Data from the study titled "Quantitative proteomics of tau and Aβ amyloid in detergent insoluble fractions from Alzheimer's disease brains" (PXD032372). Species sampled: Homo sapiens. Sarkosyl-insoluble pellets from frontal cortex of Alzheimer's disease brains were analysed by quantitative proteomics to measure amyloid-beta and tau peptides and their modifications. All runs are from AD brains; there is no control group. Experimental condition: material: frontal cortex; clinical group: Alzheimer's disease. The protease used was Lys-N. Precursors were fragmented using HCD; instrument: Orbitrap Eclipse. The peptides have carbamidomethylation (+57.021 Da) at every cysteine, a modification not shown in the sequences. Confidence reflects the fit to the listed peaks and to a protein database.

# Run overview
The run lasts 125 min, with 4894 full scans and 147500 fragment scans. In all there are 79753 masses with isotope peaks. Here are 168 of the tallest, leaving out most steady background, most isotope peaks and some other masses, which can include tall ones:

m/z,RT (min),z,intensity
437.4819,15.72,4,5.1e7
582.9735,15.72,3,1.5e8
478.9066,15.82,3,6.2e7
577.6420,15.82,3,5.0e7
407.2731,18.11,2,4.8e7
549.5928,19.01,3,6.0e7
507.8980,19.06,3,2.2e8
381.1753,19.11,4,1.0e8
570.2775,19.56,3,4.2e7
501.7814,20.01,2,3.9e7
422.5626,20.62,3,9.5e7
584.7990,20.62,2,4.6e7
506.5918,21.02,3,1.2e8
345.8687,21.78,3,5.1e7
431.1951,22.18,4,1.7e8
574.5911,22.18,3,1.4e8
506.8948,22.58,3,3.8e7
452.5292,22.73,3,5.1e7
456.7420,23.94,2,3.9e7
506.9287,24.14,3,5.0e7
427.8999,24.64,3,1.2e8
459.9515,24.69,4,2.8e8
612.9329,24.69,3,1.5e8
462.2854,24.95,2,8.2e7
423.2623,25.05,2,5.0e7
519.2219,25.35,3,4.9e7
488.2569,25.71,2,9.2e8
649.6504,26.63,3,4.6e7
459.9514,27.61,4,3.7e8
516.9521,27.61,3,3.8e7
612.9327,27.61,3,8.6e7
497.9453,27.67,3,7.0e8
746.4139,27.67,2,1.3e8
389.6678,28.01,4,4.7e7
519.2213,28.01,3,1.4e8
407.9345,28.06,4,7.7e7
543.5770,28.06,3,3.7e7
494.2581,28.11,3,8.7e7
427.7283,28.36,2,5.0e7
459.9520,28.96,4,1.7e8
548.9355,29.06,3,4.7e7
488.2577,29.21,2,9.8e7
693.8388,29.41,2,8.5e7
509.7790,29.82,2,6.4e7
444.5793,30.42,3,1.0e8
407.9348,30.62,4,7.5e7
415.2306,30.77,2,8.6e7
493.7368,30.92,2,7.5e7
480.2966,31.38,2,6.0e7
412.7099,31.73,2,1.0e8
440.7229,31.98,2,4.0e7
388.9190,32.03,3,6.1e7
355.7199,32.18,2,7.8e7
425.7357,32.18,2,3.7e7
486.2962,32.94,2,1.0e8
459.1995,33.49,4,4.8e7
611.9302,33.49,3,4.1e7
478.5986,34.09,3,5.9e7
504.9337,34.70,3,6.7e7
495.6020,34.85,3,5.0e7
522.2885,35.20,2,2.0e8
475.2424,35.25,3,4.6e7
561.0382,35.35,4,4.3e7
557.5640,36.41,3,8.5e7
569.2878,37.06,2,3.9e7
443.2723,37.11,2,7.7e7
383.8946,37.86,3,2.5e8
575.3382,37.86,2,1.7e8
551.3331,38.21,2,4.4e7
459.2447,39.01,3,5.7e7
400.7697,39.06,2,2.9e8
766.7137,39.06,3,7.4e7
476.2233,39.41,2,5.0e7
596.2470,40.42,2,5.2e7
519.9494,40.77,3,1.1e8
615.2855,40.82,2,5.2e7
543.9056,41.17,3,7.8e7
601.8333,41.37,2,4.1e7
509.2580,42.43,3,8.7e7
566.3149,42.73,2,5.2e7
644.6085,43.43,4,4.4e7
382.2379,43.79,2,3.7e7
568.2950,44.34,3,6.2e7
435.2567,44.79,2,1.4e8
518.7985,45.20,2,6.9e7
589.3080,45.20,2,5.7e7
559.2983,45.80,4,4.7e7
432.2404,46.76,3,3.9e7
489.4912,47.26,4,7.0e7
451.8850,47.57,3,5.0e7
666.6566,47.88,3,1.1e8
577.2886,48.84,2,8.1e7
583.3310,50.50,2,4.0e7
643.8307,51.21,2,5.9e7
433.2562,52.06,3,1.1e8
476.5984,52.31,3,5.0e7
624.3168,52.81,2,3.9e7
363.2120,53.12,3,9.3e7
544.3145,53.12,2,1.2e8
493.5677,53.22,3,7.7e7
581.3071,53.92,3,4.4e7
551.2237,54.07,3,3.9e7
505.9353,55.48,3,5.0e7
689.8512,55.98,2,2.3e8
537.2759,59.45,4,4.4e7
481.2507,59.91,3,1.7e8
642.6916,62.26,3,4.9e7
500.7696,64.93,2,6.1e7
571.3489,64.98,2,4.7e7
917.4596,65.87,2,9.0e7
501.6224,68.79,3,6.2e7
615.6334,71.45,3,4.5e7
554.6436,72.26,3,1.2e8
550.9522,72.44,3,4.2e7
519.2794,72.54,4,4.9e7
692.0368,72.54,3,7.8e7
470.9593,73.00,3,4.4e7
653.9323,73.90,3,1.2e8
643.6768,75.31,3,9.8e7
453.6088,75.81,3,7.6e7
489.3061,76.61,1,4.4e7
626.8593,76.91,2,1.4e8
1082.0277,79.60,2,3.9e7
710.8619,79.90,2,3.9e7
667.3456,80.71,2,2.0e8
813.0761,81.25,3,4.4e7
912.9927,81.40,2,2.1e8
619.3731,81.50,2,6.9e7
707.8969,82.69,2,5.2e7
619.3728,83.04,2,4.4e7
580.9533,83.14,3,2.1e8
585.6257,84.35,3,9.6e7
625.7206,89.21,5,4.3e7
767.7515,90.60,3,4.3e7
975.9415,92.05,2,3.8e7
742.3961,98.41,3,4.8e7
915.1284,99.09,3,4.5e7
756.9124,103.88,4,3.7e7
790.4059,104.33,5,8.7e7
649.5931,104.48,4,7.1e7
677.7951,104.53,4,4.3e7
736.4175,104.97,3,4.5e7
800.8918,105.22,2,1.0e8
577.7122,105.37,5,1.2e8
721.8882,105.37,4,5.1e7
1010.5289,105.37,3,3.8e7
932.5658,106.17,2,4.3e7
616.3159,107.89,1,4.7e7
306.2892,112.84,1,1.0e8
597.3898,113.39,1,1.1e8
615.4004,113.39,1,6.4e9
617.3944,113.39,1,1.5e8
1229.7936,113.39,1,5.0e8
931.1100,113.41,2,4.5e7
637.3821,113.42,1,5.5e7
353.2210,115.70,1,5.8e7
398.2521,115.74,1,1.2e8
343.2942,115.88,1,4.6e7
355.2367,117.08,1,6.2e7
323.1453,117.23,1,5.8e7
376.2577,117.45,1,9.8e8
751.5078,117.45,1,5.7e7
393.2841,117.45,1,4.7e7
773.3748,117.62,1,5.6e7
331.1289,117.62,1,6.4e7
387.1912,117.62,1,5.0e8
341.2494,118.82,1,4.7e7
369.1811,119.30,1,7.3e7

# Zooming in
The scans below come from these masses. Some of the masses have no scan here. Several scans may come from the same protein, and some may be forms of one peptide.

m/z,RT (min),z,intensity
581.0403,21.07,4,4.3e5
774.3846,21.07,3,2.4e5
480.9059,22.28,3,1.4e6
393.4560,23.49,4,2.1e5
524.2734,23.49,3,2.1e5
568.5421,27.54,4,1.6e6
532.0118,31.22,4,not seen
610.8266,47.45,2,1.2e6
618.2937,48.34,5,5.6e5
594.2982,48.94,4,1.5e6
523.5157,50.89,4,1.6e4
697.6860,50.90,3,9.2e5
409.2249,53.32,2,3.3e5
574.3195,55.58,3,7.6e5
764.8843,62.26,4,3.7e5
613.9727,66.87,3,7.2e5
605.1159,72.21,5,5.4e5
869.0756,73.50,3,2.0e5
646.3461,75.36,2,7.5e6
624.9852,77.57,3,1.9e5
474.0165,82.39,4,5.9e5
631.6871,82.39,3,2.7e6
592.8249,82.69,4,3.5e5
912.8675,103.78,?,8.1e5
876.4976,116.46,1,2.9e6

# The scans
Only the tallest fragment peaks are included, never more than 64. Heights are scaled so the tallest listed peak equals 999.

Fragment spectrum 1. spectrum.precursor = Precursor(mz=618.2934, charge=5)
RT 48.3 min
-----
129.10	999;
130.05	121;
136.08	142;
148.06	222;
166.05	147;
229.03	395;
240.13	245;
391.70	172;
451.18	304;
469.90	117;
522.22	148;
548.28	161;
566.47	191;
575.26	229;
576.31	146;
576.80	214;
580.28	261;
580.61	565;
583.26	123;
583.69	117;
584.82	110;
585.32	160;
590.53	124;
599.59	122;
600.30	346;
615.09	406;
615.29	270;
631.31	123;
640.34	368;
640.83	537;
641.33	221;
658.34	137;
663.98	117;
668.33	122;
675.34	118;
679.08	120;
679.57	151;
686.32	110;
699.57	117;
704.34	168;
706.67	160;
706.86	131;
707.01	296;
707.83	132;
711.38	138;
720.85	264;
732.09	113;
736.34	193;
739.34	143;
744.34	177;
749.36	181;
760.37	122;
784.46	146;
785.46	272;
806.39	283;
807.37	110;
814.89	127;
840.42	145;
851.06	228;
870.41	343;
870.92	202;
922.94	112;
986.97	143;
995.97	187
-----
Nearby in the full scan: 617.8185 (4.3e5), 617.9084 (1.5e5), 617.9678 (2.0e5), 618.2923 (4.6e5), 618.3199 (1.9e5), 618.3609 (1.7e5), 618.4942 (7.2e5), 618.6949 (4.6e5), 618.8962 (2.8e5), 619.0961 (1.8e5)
Candidates: {"KQVEDEKNSFREQLEEEEEAKHNLE": 0.90}
Source protein: Myosin-9 (MYH9, P35579)
Peak assignments:
640.34: y5
600.30: b5
707.01: b17 3+
240.13: b2-NH3
148.06: y1
744.34: y18 3+
840.42: y7
986.97: b16-NH3 2+
711.38: y6
583.26: b5-NH3
130.05: y1-H2O
663.98: b16 3+

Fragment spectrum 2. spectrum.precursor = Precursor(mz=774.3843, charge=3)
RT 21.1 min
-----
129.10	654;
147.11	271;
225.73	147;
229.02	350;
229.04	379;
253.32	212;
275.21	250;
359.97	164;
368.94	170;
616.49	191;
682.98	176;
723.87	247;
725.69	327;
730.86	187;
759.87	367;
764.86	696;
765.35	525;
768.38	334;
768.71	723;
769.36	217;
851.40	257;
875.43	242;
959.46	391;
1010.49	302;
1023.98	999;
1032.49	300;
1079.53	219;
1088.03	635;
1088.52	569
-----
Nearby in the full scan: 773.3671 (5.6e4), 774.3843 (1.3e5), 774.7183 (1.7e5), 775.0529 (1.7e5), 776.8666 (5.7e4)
Candidates: {"KAQFERDLQGRDEQSEEKK": 0.90}
Source protein: Myosin-9 (MYH9, P35579)
Peak assignments:
1023.98: b17 2+
768.71: parent-NH3 3+
129.10: y1-H2O
1088.03: b18 2+
1088.52: y18-NH3 2+
959.46: b16 2+
768.38: parent-H2O 3+
147.11: y1
851.40: b14 2+
275.21: y2
723.87: y12 2+
875.43: b7
1079.53: b18-NH3 2+

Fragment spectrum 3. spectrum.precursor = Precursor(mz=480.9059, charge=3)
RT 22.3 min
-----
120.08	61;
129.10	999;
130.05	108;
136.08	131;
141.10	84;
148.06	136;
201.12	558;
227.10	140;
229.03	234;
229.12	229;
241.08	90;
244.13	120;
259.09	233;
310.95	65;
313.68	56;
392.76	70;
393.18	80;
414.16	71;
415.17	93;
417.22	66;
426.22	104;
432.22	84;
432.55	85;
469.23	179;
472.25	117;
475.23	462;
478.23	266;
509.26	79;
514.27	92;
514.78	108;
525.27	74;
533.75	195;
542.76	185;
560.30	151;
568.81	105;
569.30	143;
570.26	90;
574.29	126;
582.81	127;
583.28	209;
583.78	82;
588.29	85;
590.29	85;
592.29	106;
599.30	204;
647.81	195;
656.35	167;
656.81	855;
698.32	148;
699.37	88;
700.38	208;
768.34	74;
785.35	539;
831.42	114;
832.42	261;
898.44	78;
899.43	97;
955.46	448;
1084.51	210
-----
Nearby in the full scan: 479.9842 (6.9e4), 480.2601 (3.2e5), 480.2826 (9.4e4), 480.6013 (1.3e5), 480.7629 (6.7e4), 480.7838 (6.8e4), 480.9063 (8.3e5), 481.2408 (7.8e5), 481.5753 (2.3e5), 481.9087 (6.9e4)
Candidates: {"KDLEGLSQRHEE": 0.99}
Source protein: Myosin-9 (MYH9, P35579)
Peak assignments:
656.81: y11 2+
201.12: internal LS
785.35: y6
475.23: parent-NH3 3+
955.46: y8
478.23: y8 2+
259.09: y2-H2O
229.12: internal DL
1084.51: y9
599.30: y10 2+
647.81: y11-H2O 2+
533.75: y9-H2O 2+
542.76: y9 2+
469.23: b4-NH3
698.32: y5
227.10: b2-NH3
148.06: y1
582.81: b10 2+
574.29: b10-NH3 2+
244.13: b2
130.05: y1-H2O
514.27: b9 2+
570.26: y4
590.29: y10-H2O 2+
393.18: y6 2+
509.26: internal SQRH
898.44: y7
525.27: b5-H2O
414.16: y3

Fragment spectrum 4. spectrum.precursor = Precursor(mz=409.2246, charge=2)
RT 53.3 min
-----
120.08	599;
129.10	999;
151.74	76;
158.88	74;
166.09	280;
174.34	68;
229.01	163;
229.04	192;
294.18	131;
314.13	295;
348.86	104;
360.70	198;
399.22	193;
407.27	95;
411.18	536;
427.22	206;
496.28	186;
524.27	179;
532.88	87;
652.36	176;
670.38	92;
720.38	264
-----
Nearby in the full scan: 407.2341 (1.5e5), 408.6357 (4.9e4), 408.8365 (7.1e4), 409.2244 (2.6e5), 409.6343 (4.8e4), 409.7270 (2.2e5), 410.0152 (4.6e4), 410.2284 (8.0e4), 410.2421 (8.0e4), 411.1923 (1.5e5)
Candidates: {"PPTDLKF": 0.98}
Source protein: Vesicle-associated membrane protein-associated protein A (VAPA, Q9P0L0)
Peak assignments:
120.08: imm F
411.18: b4
314.13: internal PTD
166.09: y1
720.38: y6
427.22: internal PTDL
360.70: y6 2+
496.28: a5
524.27: b5
652.36: b6
294.18: y2
407.27: y3

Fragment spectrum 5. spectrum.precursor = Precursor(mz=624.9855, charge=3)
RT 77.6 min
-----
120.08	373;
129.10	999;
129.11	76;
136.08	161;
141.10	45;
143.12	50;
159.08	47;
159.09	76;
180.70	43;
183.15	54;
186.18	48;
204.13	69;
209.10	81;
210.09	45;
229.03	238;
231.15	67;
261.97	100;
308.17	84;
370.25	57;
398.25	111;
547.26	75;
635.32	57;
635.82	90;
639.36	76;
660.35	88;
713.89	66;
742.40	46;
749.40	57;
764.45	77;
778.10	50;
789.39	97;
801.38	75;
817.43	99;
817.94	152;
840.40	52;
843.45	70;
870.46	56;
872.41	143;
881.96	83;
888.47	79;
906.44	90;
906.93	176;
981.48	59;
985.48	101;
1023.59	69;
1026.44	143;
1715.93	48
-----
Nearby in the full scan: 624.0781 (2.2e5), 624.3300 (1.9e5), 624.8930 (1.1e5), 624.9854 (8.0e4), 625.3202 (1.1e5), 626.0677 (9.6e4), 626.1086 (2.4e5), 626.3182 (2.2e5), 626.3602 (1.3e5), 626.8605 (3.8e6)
Candidates: {"KEEVGEEAIVELVEN[+0.9840]GK": 0.85}
Source protein: Myosin-9 (MYH9, P35579)
Peak assignments:
129.10: y1-H2O
872.41: b8
985.48: b9
789.39: y7
660.35: y6
888.47: y8
801.38: b7
547.26: y5
204.13: y2
870.46: y8-H2O

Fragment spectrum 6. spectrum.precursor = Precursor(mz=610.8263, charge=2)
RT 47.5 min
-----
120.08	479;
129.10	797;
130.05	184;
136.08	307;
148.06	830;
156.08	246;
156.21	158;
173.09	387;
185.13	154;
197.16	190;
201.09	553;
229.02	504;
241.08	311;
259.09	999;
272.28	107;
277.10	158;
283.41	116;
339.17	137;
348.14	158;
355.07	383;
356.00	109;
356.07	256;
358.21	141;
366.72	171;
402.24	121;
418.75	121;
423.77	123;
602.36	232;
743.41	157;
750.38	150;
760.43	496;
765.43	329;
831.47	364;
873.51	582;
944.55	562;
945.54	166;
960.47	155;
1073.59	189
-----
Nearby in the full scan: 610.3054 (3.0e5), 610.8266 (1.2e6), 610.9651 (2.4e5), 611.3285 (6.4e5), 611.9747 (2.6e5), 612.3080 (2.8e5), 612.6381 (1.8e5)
Candidates: {"KKFDQLLAEE": 0.90}
Source protein: Myosin-9 (MYH9, P35579) (or a close relative)
Peak assignments:
259.09: y2-H2O
148.06: y1
873.51: b7
944.55: b8
201.09: internal AE
760.43: b6
120.08: imm F
173.09: internal AE-CO
1073.59: b9
130.05: y1-H2O
277.10: y2
348.14: y3
743.41: b6-NH3
185.13: internal LA

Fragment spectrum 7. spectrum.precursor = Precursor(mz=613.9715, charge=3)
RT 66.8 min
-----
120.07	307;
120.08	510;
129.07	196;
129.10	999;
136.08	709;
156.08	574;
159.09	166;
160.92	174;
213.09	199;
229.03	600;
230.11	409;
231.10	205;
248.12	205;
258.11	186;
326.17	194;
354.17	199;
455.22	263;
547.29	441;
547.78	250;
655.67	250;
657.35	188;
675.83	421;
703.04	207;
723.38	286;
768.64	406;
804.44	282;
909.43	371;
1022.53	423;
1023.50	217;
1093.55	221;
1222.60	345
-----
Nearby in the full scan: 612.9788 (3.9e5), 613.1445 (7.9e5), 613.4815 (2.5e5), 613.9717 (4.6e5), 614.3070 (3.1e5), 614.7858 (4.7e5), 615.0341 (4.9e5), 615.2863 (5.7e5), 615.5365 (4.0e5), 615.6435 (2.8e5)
Candidates: {"KHSQAVEELAEQLEQT": 0.90}
Source protein: Myosin-9 (MYH9, P35579)
Peak assignments:
547.29: b10 2+
1022.53: b9
675.83: b12 2+
230.11: y2-H2O
909.43: b8
1222.60: b11
120.07: y1
723.38: b13-H2O 2+
455.22: b8 2+
1093.55: b10
231.10: y2-NH3
248.12: y2

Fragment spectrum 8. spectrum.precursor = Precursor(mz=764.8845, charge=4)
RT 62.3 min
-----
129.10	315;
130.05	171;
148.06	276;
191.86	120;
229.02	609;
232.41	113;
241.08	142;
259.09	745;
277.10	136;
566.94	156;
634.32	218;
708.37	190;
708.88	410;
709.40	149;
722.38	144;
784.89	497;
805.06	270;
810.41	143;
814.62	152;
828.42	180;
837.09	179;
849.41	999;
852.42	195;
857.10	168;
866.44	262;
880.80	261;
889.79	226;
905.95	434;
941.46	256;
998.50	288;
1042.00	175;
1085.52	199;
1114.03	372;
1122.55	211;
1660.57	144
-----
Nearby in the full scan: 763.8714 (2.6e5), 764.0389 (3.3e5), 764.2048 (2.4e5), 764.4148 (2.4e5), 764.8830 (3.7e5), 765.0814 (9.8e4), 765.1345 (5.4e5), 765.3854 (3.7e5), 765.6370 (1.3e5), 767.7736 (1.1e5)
Candidates: {"KRQAQQERDELADEIANSSGKGALALEE": 0.90}
Source protein: Myosin-9 (MYH9, P35579)
Peak assignments:
849.41: b14 2+
259.09: y2-H2O
784.89: b13 2+
905.95: b15 2+
1114.03: b20 2+
998.50: b17 2+
148.06: y1
941.46: b16 2+
889.79: b25 3+
1085.52: b19 2+
852.42: b7-NH3
828.42: b23 3+
1042.00: b18 2+
130.05: y1-H2O
277.10: y2

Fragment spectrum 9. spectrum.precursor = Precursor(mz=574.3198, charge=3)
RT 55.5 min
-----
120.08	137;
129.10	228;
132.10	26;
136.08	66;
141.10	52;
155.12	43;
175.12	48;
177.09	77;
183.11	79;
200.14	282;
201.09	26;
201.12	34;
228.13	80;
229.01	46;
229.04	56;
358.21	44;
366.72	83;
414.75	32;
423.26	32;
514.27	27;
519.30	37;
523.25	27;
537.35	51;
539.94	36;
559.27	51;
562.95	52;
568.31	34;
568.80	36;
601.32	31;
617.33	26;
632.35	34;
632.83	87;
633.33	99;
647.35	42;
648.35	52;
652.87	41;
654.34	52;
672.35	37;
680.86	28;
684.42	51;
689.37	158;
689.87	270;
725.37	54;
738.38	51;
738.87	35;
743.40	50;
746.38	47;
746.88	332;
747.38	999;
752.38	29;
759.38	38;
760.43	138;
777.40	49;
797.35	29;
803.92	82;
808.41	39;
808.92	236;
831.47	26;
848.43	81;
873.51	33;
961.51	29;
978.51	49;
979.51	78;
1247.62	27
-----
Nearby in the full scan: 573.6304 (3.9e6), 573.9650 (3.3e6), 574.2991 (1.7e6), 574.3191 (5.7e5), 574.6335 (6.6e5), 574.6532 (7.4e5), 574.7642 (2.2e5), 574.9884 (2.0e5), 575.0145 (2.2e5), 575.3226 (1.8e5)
Relative to scan 6, this peptide measures about 500.30 Da heavier. Recurring here: that scan's b6 and b7. Moved by the same mass: that scan's y1 to 648.35 (y6 here), y2 to 777.40 (y7 here), y3 to 848.43 (y8 here).
Candidates: {"KKFDQLLAEEKTISA": 0.99}
Source protein: Myosin-9 (MYH9, P35579)
Peak assignments:
129.10: b2 2+
760.43: b6
120.08: imm F
848.43: y8
177.09: y2
648.35: y6
743.40: b6-NH3
777.40: y7
647.35: b5
759.38: y7-H2O
873.51: b7
961.51: y9

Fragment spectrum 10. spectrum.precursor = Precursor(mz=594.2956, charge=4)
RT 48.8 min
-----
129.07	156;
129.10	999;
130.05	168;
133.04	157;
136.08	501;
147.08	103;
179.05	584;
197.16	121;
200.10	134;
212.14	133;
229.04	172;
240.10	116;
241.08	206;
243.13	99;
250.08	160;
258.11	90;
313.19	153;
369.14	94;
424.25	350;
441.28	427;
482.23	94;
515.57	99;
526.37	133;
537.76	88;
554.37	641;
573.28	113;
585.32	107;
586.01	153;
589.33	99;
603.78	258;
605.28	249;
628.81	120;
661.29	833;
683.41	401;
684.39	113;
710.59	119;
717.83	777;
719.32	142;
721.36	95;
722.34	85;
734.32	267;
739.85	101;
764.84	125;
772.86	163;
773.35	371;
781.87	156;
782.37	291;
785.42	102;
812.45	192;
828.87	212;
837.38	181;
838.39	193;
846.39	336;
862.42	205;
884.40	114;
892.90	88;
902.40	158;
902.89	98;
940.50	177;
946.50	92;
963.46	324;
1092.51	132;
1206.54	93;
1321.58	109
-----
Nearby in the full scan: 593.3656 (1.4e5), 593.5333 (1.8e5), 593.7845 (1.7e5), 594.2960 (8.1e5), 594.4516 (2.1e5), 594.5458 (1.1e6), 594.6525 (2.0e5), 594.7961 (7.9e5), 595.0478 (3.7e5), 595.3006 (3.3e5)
Candidates: {"KIAQLEEQLDNETKERQAAC": 0.99}
Source protein: Myosin-9 (MYH9, P35579)
Peak assignments:
661.29: y11 2+
717.83: y12 2+
554.37: b5
179.05: y1
441.28: b4
683.41: b6
773.35: y13-NH3 2+
424.25: b4-NH3
846.39: y14 2+
963.46: y8
782.37: y13 2+ isotope
734.32: y6
603.78: y10 2+
605.28: y5
862.42: y7
812.45: b7
837.38: y14-H2O 2+
940.50: b8
772.86: y13-H2O 2+
250.08: y2
902.40: y15-NH3 2+
133.04: imm C(cam)
781.87: y13 2+
313.19: internal IAQ
200.10: internal AQ
526.37: a5
212.14: b4-H2O 2+
1092.51: y9
240.10: internal EQ-H2O
1321.58: y11
243.13: internal LE
482.23: y8 2+
1206.54: y10
258.11: internal EQ
537.76: y9-H2O 2+

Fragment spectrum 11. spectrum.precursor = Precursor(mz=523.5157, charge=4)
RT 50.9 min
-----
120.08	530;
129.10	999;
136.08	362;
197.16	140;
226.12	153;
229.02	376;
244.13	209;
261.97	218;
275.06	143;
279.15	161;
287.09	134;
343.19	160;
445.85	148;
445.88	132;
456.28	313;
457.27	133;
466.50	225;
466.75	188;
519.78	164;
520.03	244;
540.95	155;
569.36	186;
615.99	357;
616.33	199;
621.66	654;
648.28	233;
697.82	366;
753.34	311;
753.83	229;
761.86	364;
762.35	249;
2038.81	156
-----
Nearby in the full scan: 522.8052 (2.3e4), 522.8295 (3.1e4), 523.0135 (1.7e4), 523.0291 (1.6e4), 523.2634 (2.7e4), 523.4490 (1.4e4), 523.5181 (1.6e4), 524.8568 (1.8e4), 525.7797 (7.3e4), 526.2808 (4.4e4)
Candidates: {"KDVLLQVDDERRNAEQY": 0.90}
Source protein: Myosin-9 (MYH9, P35579)
Peak assignments:
697.82: y11 2+
761.86: y12 2+
136.08: imm Y
456.28: b4
753.34: y12-NH3 2+
762.35: y6-H2O
648.28: y10 2+
244.13: b2
569.36: b5
343.19: b3
226.12: b2-H2O

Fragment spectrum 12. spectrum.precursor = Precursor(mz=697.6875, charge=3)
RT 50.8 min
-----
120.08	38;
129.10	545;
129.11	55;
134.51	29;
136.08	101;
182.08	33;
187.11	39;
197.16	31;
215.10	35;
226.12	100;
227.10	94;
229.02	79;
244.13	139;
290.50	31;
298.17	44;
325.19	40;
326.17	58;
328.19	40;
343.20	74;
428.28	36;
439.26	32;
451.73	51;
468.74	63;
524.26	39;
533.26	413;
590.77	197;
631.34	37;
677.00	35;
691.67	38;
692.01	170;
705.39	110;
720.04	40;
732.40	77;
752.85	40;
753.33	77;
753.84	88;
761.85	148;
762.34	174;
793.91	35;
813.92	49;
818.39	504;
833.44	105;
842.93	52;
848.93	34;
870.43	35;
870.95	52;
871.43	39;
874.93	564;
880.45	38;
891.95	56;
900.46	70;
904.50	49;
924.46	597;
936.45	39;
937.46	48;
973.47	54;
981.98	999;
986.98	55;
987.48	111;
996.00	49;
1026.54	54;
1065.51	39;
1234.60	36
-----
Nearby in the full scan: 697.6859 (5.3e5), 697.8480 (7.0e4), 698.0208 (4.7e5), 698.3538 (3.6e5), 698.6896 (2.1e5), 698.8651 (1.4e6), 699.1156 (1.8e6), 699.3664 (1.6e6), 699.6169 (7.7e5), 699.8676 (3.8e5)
Same neutral mass as scan 11, at another charge and at about the same time. Shared peaks include that scan's b2, b3 and y12 2+.
Candidates: {"KDVLLQVDDERRNAEQY": 0.99}
Source protein: Myosin-9 (MYH9, P35579)
Peak assignments:
981.98: y16 2+
924.46: y15 2+
874.93: y14 2+
818.39: y13 2+
533.26: y8 2+
590.77: y9 2+
762.34: y6-H2O
692.01: parent-NH3 3+
761.85: y12 2+
244.13: b2
136.08: imm Y
226.12: b2-H2O
227.10: b2-NH3
753.84: y12-NH3 2+ isotope
753.33: y12-NH3 2+
343.20: b3
468.74: y7 2+
326.17: b3-NH3
129.11: imm R
973.47: y16-NH3 2+
1026.54: b9
325.19: b3-H2O
752.85: y12-H2O 2+
936.45: y7
1065.51: y8
187.11: internal DV-CO
691.67: parent-H2O 3+
215.10: internal DV
182.08: y1

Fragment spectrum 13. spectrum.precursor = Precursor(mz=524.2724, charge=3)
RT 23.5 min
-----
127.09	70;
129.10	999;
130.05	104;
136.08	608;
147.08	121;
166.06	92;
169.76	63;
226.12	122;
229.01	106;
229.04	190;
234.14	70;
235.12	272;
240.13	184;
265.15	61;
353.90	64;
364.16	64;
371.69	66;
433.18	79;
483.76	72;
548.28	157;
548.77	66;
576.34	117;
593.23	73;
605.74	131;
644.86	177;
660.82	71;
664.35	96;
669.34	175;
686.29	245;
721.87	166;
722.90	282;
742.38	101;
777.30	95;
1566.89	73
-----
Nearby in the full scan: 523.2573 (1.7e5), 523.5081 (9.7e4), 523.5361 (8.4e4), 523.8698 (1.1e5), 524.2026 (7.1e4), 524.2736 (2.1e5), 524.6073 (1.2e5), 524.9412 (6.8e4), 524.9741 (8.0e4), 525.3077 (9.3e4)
Candidates: {"KDDVGKSVHELEKS": 0.90}
Source protein: Myosin-9 (MYH9, P35579)
Peak assignments:
669.34: b12 2+
721.87: y13 2+
548.28: b10 2+
226.12: b2-H2O
742.38: y6
664.35: y12 2+
483.76: b9 2+
660.82: b12-NH3 2+
234.14: y2
371.69: y6 2+

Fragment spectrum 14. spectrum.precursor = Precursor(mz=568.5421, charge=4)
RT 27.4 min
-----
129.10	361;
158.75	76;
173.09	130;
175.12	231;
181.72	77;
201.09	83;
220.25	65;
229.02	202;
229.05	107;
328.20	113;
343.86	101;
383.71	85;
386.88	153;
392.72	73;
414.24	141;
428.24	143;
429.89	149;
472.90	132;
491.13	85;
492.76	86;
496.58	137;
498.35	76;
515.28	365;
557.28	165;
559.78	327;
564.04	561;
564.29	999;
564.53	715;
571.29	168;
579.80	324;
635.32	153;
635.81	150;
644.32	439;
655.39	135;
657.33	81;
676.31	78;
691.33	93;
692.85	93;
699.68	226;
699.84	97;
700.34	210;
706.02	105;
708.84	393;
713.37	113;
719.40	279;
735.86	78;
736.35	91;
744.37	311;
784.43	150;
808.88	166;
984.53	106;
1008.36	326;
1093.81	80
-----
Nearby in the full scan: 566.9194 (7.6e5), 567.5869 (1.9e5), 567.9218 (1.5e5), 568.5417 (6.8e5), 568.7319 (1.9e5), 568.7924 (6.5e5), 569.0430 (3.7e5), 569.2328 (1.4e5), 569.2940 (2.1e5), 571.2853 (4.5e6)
Candidates: {"KRQLEEAEEEAQRANASRR": 0.90}
Source protein: Myosin-9 (MYH9, P35579)
Peak assignments:
564.29: parent-NH3 4+
564.53: parent-NH3 4+ isotope
564.04: parent-H2O 4+
644.32: y11 2+
708.84: y12 2+
515.28: y9 2+
579.80: y10 2+
744.37: y13 2+
175.12: y1
699.68: b18 3+
700.34: y12-NH3 2+
571.29: y10-NH3 2+
808.88: y14 2+
557.28: b9 2+
635.32: y11-H2O 2+
386.88: y10 3+
784.43: b6
635.81: y11-NH3 2+
429.89: y11 3+
428.24: b7 2+
496.58: y13 3+
655.39: b5
472.90: y12 3+
173.09: internal EA-CO
328.20: b5 2+
343.86: y9 3+
699.84: y12-H2O 2+
492.76: b8 2+
383.71: b6-H2O 2+
201.09: internal EA
657.33: b11 2+
735.86: y13-NH3 2+
392.72: b6 2+

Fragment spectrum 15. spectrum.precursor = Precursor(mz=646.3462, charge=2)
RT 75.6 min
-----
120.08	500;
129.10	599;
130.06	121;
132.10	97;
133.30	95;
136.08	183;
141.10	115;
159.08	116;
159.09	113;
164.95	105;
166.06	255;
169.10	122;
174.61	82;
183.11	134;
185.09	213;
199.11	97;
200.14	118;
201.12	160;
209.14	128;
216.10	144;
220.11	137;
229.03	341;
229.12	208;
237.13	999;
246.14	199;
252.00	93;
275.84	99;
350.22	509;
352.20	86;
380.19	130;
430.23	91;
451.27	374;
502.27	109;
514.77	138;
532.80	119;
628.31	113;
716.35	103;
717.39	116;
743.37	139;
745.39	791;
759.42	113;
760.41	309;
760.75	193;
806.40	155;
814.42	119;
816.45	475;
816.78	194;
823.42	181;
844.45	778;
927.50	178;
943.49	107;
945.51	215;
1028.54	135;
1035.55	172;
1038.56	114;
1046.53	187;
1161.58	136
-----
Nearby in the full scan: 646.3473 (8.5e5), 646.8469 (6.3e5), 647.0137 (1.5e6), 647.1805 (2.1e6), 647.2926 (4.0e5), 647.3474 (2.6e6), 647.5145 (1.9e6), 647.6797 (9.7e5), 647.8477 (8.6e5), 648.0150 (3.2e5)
Candidates: {"KGPFTDVVTTNL": 0.90}
Source protein: Vesicle-associated membrane protein-associated protein A (VAPA, Q9P0L0)
Peak assignments:
745.39: b7
844.45: b8
120.08: imm F
945.51: b9
229.12: y2-NH3
246.14: y2
1046.53: b10
927.50: b9-H2O
514.77: b10-H2O 2+
1028.54: b10-H2O
169.10: b2-NH3
717.39: a7
628.31: b6-H2O
132.10: y1
430.23: y4-H2O

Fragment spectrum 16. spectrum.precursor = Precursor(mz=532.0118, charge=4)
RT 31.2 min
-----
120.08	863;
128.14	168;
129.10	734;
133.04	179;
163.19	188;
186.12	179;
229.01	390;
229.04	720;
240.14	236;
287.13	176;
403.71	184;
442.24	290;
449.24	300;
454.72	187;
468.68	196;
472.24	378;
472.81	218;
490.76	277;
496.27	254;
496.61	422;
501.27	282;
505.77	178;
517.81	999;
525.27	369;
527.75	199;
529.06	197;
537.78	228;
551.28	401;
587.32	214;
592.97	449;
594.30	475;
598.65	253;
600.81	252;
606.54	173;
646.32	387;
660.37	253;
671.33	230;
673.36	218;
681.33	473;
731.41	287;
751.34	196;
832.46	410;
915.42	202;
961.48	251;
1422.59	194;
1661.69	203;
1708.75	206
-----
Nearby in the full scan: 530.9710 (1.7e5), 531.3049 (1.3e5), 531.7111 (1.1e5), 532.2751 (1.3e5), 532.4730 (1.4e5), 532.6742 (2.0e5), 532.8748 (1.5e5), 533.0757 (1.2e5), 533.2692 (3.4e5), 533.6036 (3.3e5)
Candidates: {"KKM[+15.9949]EDSVGCLETAEEVKR": 0.90}
Source protein: Myosin-9 (MYH9, P35579)
Peak assignments:
129.10: b2 2+
832.46: y7
646.32: y11 2+
472.24: y8-H2O 2+
731.41: y6
660.37: y5
961.48: y8
537.78: y9 2+
527.75: parent-NH3 4+
133.04: imm C(cam)

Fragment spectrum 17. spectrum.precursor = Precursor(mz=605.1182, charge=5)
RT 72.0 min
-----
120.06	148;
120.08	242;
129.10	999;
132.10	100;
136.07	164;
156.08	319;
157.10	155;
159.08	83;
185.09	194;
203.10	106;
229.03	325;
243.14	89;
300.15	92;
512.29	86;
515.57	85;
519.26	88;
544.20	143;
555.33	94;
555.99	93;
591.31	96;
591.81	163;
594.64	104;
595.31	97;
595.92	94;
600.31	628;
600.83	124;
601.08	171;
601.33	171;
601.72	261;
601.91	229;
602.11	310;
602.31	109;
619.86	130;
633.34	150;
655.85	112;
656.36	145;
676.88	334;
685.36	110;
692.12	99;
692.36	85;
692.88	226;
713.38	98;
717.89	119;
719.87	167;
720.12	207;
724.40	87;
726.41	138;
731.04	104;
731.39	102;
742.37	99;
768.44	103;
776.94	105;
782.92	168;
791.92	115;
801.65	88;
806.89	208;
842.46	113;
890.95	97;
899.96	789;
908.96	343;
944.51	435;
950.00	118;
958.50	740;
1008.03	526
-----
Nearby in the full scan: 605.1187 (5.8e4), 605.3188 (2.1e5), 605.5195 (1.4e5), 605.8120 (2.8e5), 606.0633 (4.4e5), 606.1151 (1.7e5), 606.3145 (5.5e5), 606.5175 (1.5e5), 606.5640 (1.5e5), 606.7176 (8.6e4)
Candidates: {"KQTLENERGELANEVKVLLQGKGDSEH": 0.90}
Source protein: Myosin-9 (MYH9, P35579)
Peak assignments:
156.08: y1
602.11: parent-NH3 5+ 2nd isotope
601.72: parent-NH3 5+
120.08: b2-H2O 2+
601.91: parent-NH3 5+ isotope
806.89: b14 2+
591.81: y11 2+
544.20: y5
655.85: y12 2+
685.36: b12 2+
602.31: parent-NH3 5+ 3rd isotope
742.37: b13 2+

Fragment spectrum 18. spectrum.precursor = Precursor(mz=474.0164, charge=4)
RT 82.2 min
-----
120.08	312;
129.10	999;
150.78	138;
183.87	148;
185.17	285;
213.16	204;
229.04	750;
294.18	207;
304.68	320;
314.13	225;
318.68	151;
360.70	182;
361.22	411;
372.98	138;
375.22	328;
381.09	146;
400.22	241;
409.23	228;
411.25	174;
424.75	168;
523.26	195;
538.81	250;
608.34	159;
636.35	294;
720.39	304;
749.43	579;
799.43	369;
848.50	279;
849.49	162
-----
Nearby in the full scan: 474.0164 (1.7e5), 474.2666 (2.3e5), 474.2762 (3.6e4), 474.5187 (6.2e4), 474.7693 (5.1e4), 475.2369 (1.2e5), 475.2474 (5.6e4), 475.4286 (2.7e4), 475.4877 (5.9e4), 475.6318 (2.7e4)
Relative to scan 4, the neutral mass is about 1075.60 Da heavier. Shared peaks include scan 4's y2, y6 and y6 2+.
Candidates: {"KHEQILVLDPPTDLKF": 0.90}
Source protein: Vesicle-associated membrane protein-associated protein A (VAPA, Q9P0L0)
Peak assignments:
749.43: b6
799.43: y7-H2O
375.22: b6 2+
120.08: imm F
720.39: y6
636.35: b5
185.17: internal LV-CO
848.50: b7
538.81: b9 2+
400.22: y7-H2O 2+
409.23: y7 2+
314.13: internal PTD
294.18: y2
213.16: internal LV
523.26: b4
360.70: y6 2+
424.75: b7 2+
318.68: b5 2+

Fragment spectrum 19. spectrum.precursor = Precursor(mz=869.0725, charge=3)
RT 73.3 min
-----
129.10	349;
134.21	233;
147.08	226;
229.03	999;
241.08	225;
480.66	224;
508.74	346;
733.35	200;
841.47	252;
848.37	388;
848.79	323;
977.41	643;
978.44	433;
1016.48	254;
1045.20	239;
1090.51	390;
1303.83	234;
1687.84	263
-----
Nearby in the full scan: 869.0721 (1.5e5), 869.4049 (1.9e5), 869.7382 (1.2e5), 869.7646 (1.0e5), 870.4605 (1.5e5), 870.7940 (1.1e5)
Candidates: {"KM[+15.9949]QQNIQELEEQLEEEESARQ": 0.90}
Source protein: Myosin-9 (MYH9, P35579)
Peak assignments:
977.41: y8
1090.51: y9
848.37: y7
508.74: b8 2+
1016.48: b8
147.08: y1

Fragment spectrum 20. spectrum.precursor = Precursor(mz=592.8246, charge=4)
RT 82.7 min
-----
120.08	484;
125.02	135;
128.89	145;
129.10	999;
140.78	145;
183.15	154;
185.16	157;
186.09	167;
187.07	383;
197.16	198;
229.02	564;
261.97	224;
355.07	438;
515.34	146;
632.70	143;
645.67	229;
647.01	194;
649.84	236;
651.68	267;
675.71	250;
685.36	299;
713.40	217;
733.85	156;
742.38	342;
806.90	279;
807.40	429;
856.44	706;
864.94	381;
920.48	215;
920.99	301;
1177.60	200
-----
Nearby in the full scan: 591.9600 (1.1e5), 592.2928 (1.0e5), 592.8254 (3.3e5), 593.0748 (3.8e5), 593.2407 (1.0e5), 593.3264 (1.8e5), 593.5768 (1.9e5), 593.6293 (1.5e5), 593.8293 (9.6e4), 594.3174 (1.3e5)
Compared with scan 17, the neutral mass is about 653.29 Da lighter. Shared peaks include that scan's b12 2+, b13 2+ and b14 2+.
Candidates: {"KQTLENERGELANEVKVLLQG": 0.90}
Source protein: Myosin-9 (MYH9, P35579)
Peak assignments:
856.44: b15 2+
120.08: b2-H2O 2+
807.40: b14 2+ isotope
187.07: y2-NH3
742.38: b13 2+
920.99: b16 2+ isotope
685.36: b12 2+
806.90: b14 2+
649.84: b11 2+
920.48: b16 2+
647.01: b17 3+
186.09: y2-H2O
733.85: b13-NH3 2+

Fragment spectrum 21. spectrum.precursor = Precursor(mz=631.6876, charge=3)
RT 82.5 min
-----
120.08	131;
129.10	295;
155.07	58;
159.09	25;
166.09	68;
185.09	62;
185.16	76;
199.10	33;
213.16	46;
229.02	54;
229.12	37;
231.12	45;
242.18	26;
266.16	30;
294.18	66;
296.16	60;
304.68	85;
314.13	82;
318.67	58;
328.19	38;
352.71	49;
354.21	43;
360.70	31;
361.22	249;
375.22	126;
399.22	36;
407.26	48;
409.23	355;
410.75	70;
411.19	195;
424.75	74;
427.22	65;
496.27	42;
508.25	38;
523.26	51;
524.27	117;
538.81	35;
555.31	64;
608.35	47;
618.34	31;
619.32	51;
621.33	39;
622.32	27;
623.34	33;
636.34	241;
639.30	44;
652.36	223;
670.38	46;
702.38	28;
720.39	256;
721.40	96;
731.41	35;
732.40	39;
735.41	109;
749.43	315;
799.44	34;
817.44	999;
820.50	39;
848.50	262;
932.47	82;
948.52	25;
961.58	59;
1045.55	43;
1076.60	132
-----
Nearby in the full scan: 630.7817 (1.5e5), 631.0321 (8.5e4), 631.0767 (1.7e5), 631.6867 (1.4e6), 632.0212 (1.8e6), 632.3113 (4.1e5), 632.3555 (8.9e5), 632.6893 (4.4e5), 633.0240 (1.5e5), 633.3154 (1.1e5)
Same neutral mass as scan 18, in a different charge state and at about the same time. Shared peaks include that scan's b6 2+, b7, b7 2+, b9 2+, y2, y6, y6 2+ and y7 2+.
Candidates: {"KHEQILVLDPPTDLKF": 0.99}
Source protein: Vesicle-associated membrane protein-associated protein A (VAPA, Q9P0L0)
Peak assignments:
817.44: y7
409.23: y7 2+
749.43: b6
848.50: b7
720.39: y6
636.34: b5
652.36: internal PPTDLK
411.19: internal DPPT
1076.60: b9
120.08: imm F
375.22: b6 2+
524.27: internal PPTDL
314.13: internal PTD
932.47: y8
185.16: internal LV-CO
424.75: b7 2+
166.09: y1
294.18: y2
427.22: internal PTDL
961.58: b8
318.67: b5 2+
523.26: b4
407.26: y3
608.35: a5
213.16: internal LV
1045.55: y9
820.50: a7
732.40: b6-NH3
328.19: internal VLD
508.25: internal HEQI
229.12: internal LD
538.81: b9 2+
799.44: y7-H2O
623.34: y5
360.70: y6 2+
618.34: b5-H2O
266.16: b2
702.38: y6-H2O
242.18: internal LK

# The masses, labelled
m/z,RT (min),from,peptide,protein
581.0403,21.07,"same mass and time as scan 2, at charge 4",KAQFERDLQGRDEQSEEKK,MYH9
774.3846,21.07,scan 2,KAQFERDLQGRDEQSEEKK,MYH9
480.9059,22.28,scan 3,KDLEGLSQRHEE,MYH9
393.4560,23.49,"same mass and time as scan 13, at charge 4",KDDVGKSVHELEKS,MYH9
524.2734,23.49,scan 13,KDDVGKSVHELEKS,MYH9
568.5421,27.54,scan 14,KRQLEEAEEEAQRANASRR,MYH9
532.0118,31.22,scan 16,KKM[+15.9949]EDSVGCLETAEEVKR,MYH9
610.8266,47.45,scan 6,KKFDQLLAEE,MYH9 (or a close relative)
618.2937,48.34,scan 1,KQVEDEKNSFREQLEEEEEAKHNLE,MYH9
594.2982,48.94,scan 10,KIAQLEEQLDNETKERQAAC,MYH9
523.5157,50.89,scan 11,KDVLLQVDDERRNAEQY,MYH9
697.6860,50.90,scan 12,KDVLLQVDDERRNAEQY,MYH9
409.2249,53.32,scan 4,PPTDLKF,VAPA
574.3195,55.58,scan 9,KKFDQLLAEEKTISA,MYH9
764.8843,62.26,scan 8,KRQAQQERDELADEIANSSGKGALALEE,MYH9
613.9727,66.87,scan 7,KHSQAVEELAEQLEQT,MYH9
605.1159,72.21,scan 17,KQTLENERGELANEVKVLLQGKGDSEH,MYH9
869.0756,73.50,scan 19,KM[+15.9949]QQNIQELEEQLEEEESARQ,MYH9
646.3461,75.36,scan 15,KGPFTDVVTTNL,VAPA
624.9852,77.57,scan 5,KEEVGEEAIVELVEN[+0.9840]GK,MYH9
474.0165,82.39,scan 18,KHEQILVLDPPTDLKF,VAPA
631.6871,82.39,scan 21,KHEQILVLDPPTDLKF,VAPA
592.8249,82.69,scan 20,KQTLENERGELANEVKVLLQG,MYH9
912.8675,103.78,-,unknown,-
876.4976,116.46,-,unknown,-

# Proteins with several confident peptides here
- Scans 1, 2, 3, 5, 6, 7, 8, 9, 10, 11, 12, 13, 14, 16, 17, 19 and 20: 16 peptides of Myosin-9 (MYH9, P35579). These scans cover residues 47-63, 940-960, 1193-1208, 1219-1245, 1332-1356, 1371-1388, 1392-1403, 1444-1458, 1513-1526, 1566-1584, 1696-1723, 1815-1834, 1845-1861 and 1876-1894 of its 1960 residues. 1 of the peptides could also come from a close relative.
- Scans 4, 15, 18 and 21: 3 peptides of Vesicle-associated membrane protein-associated protein A (VAPA, Q9P0L0). These scans cover residues 10-37 of its 249 residues.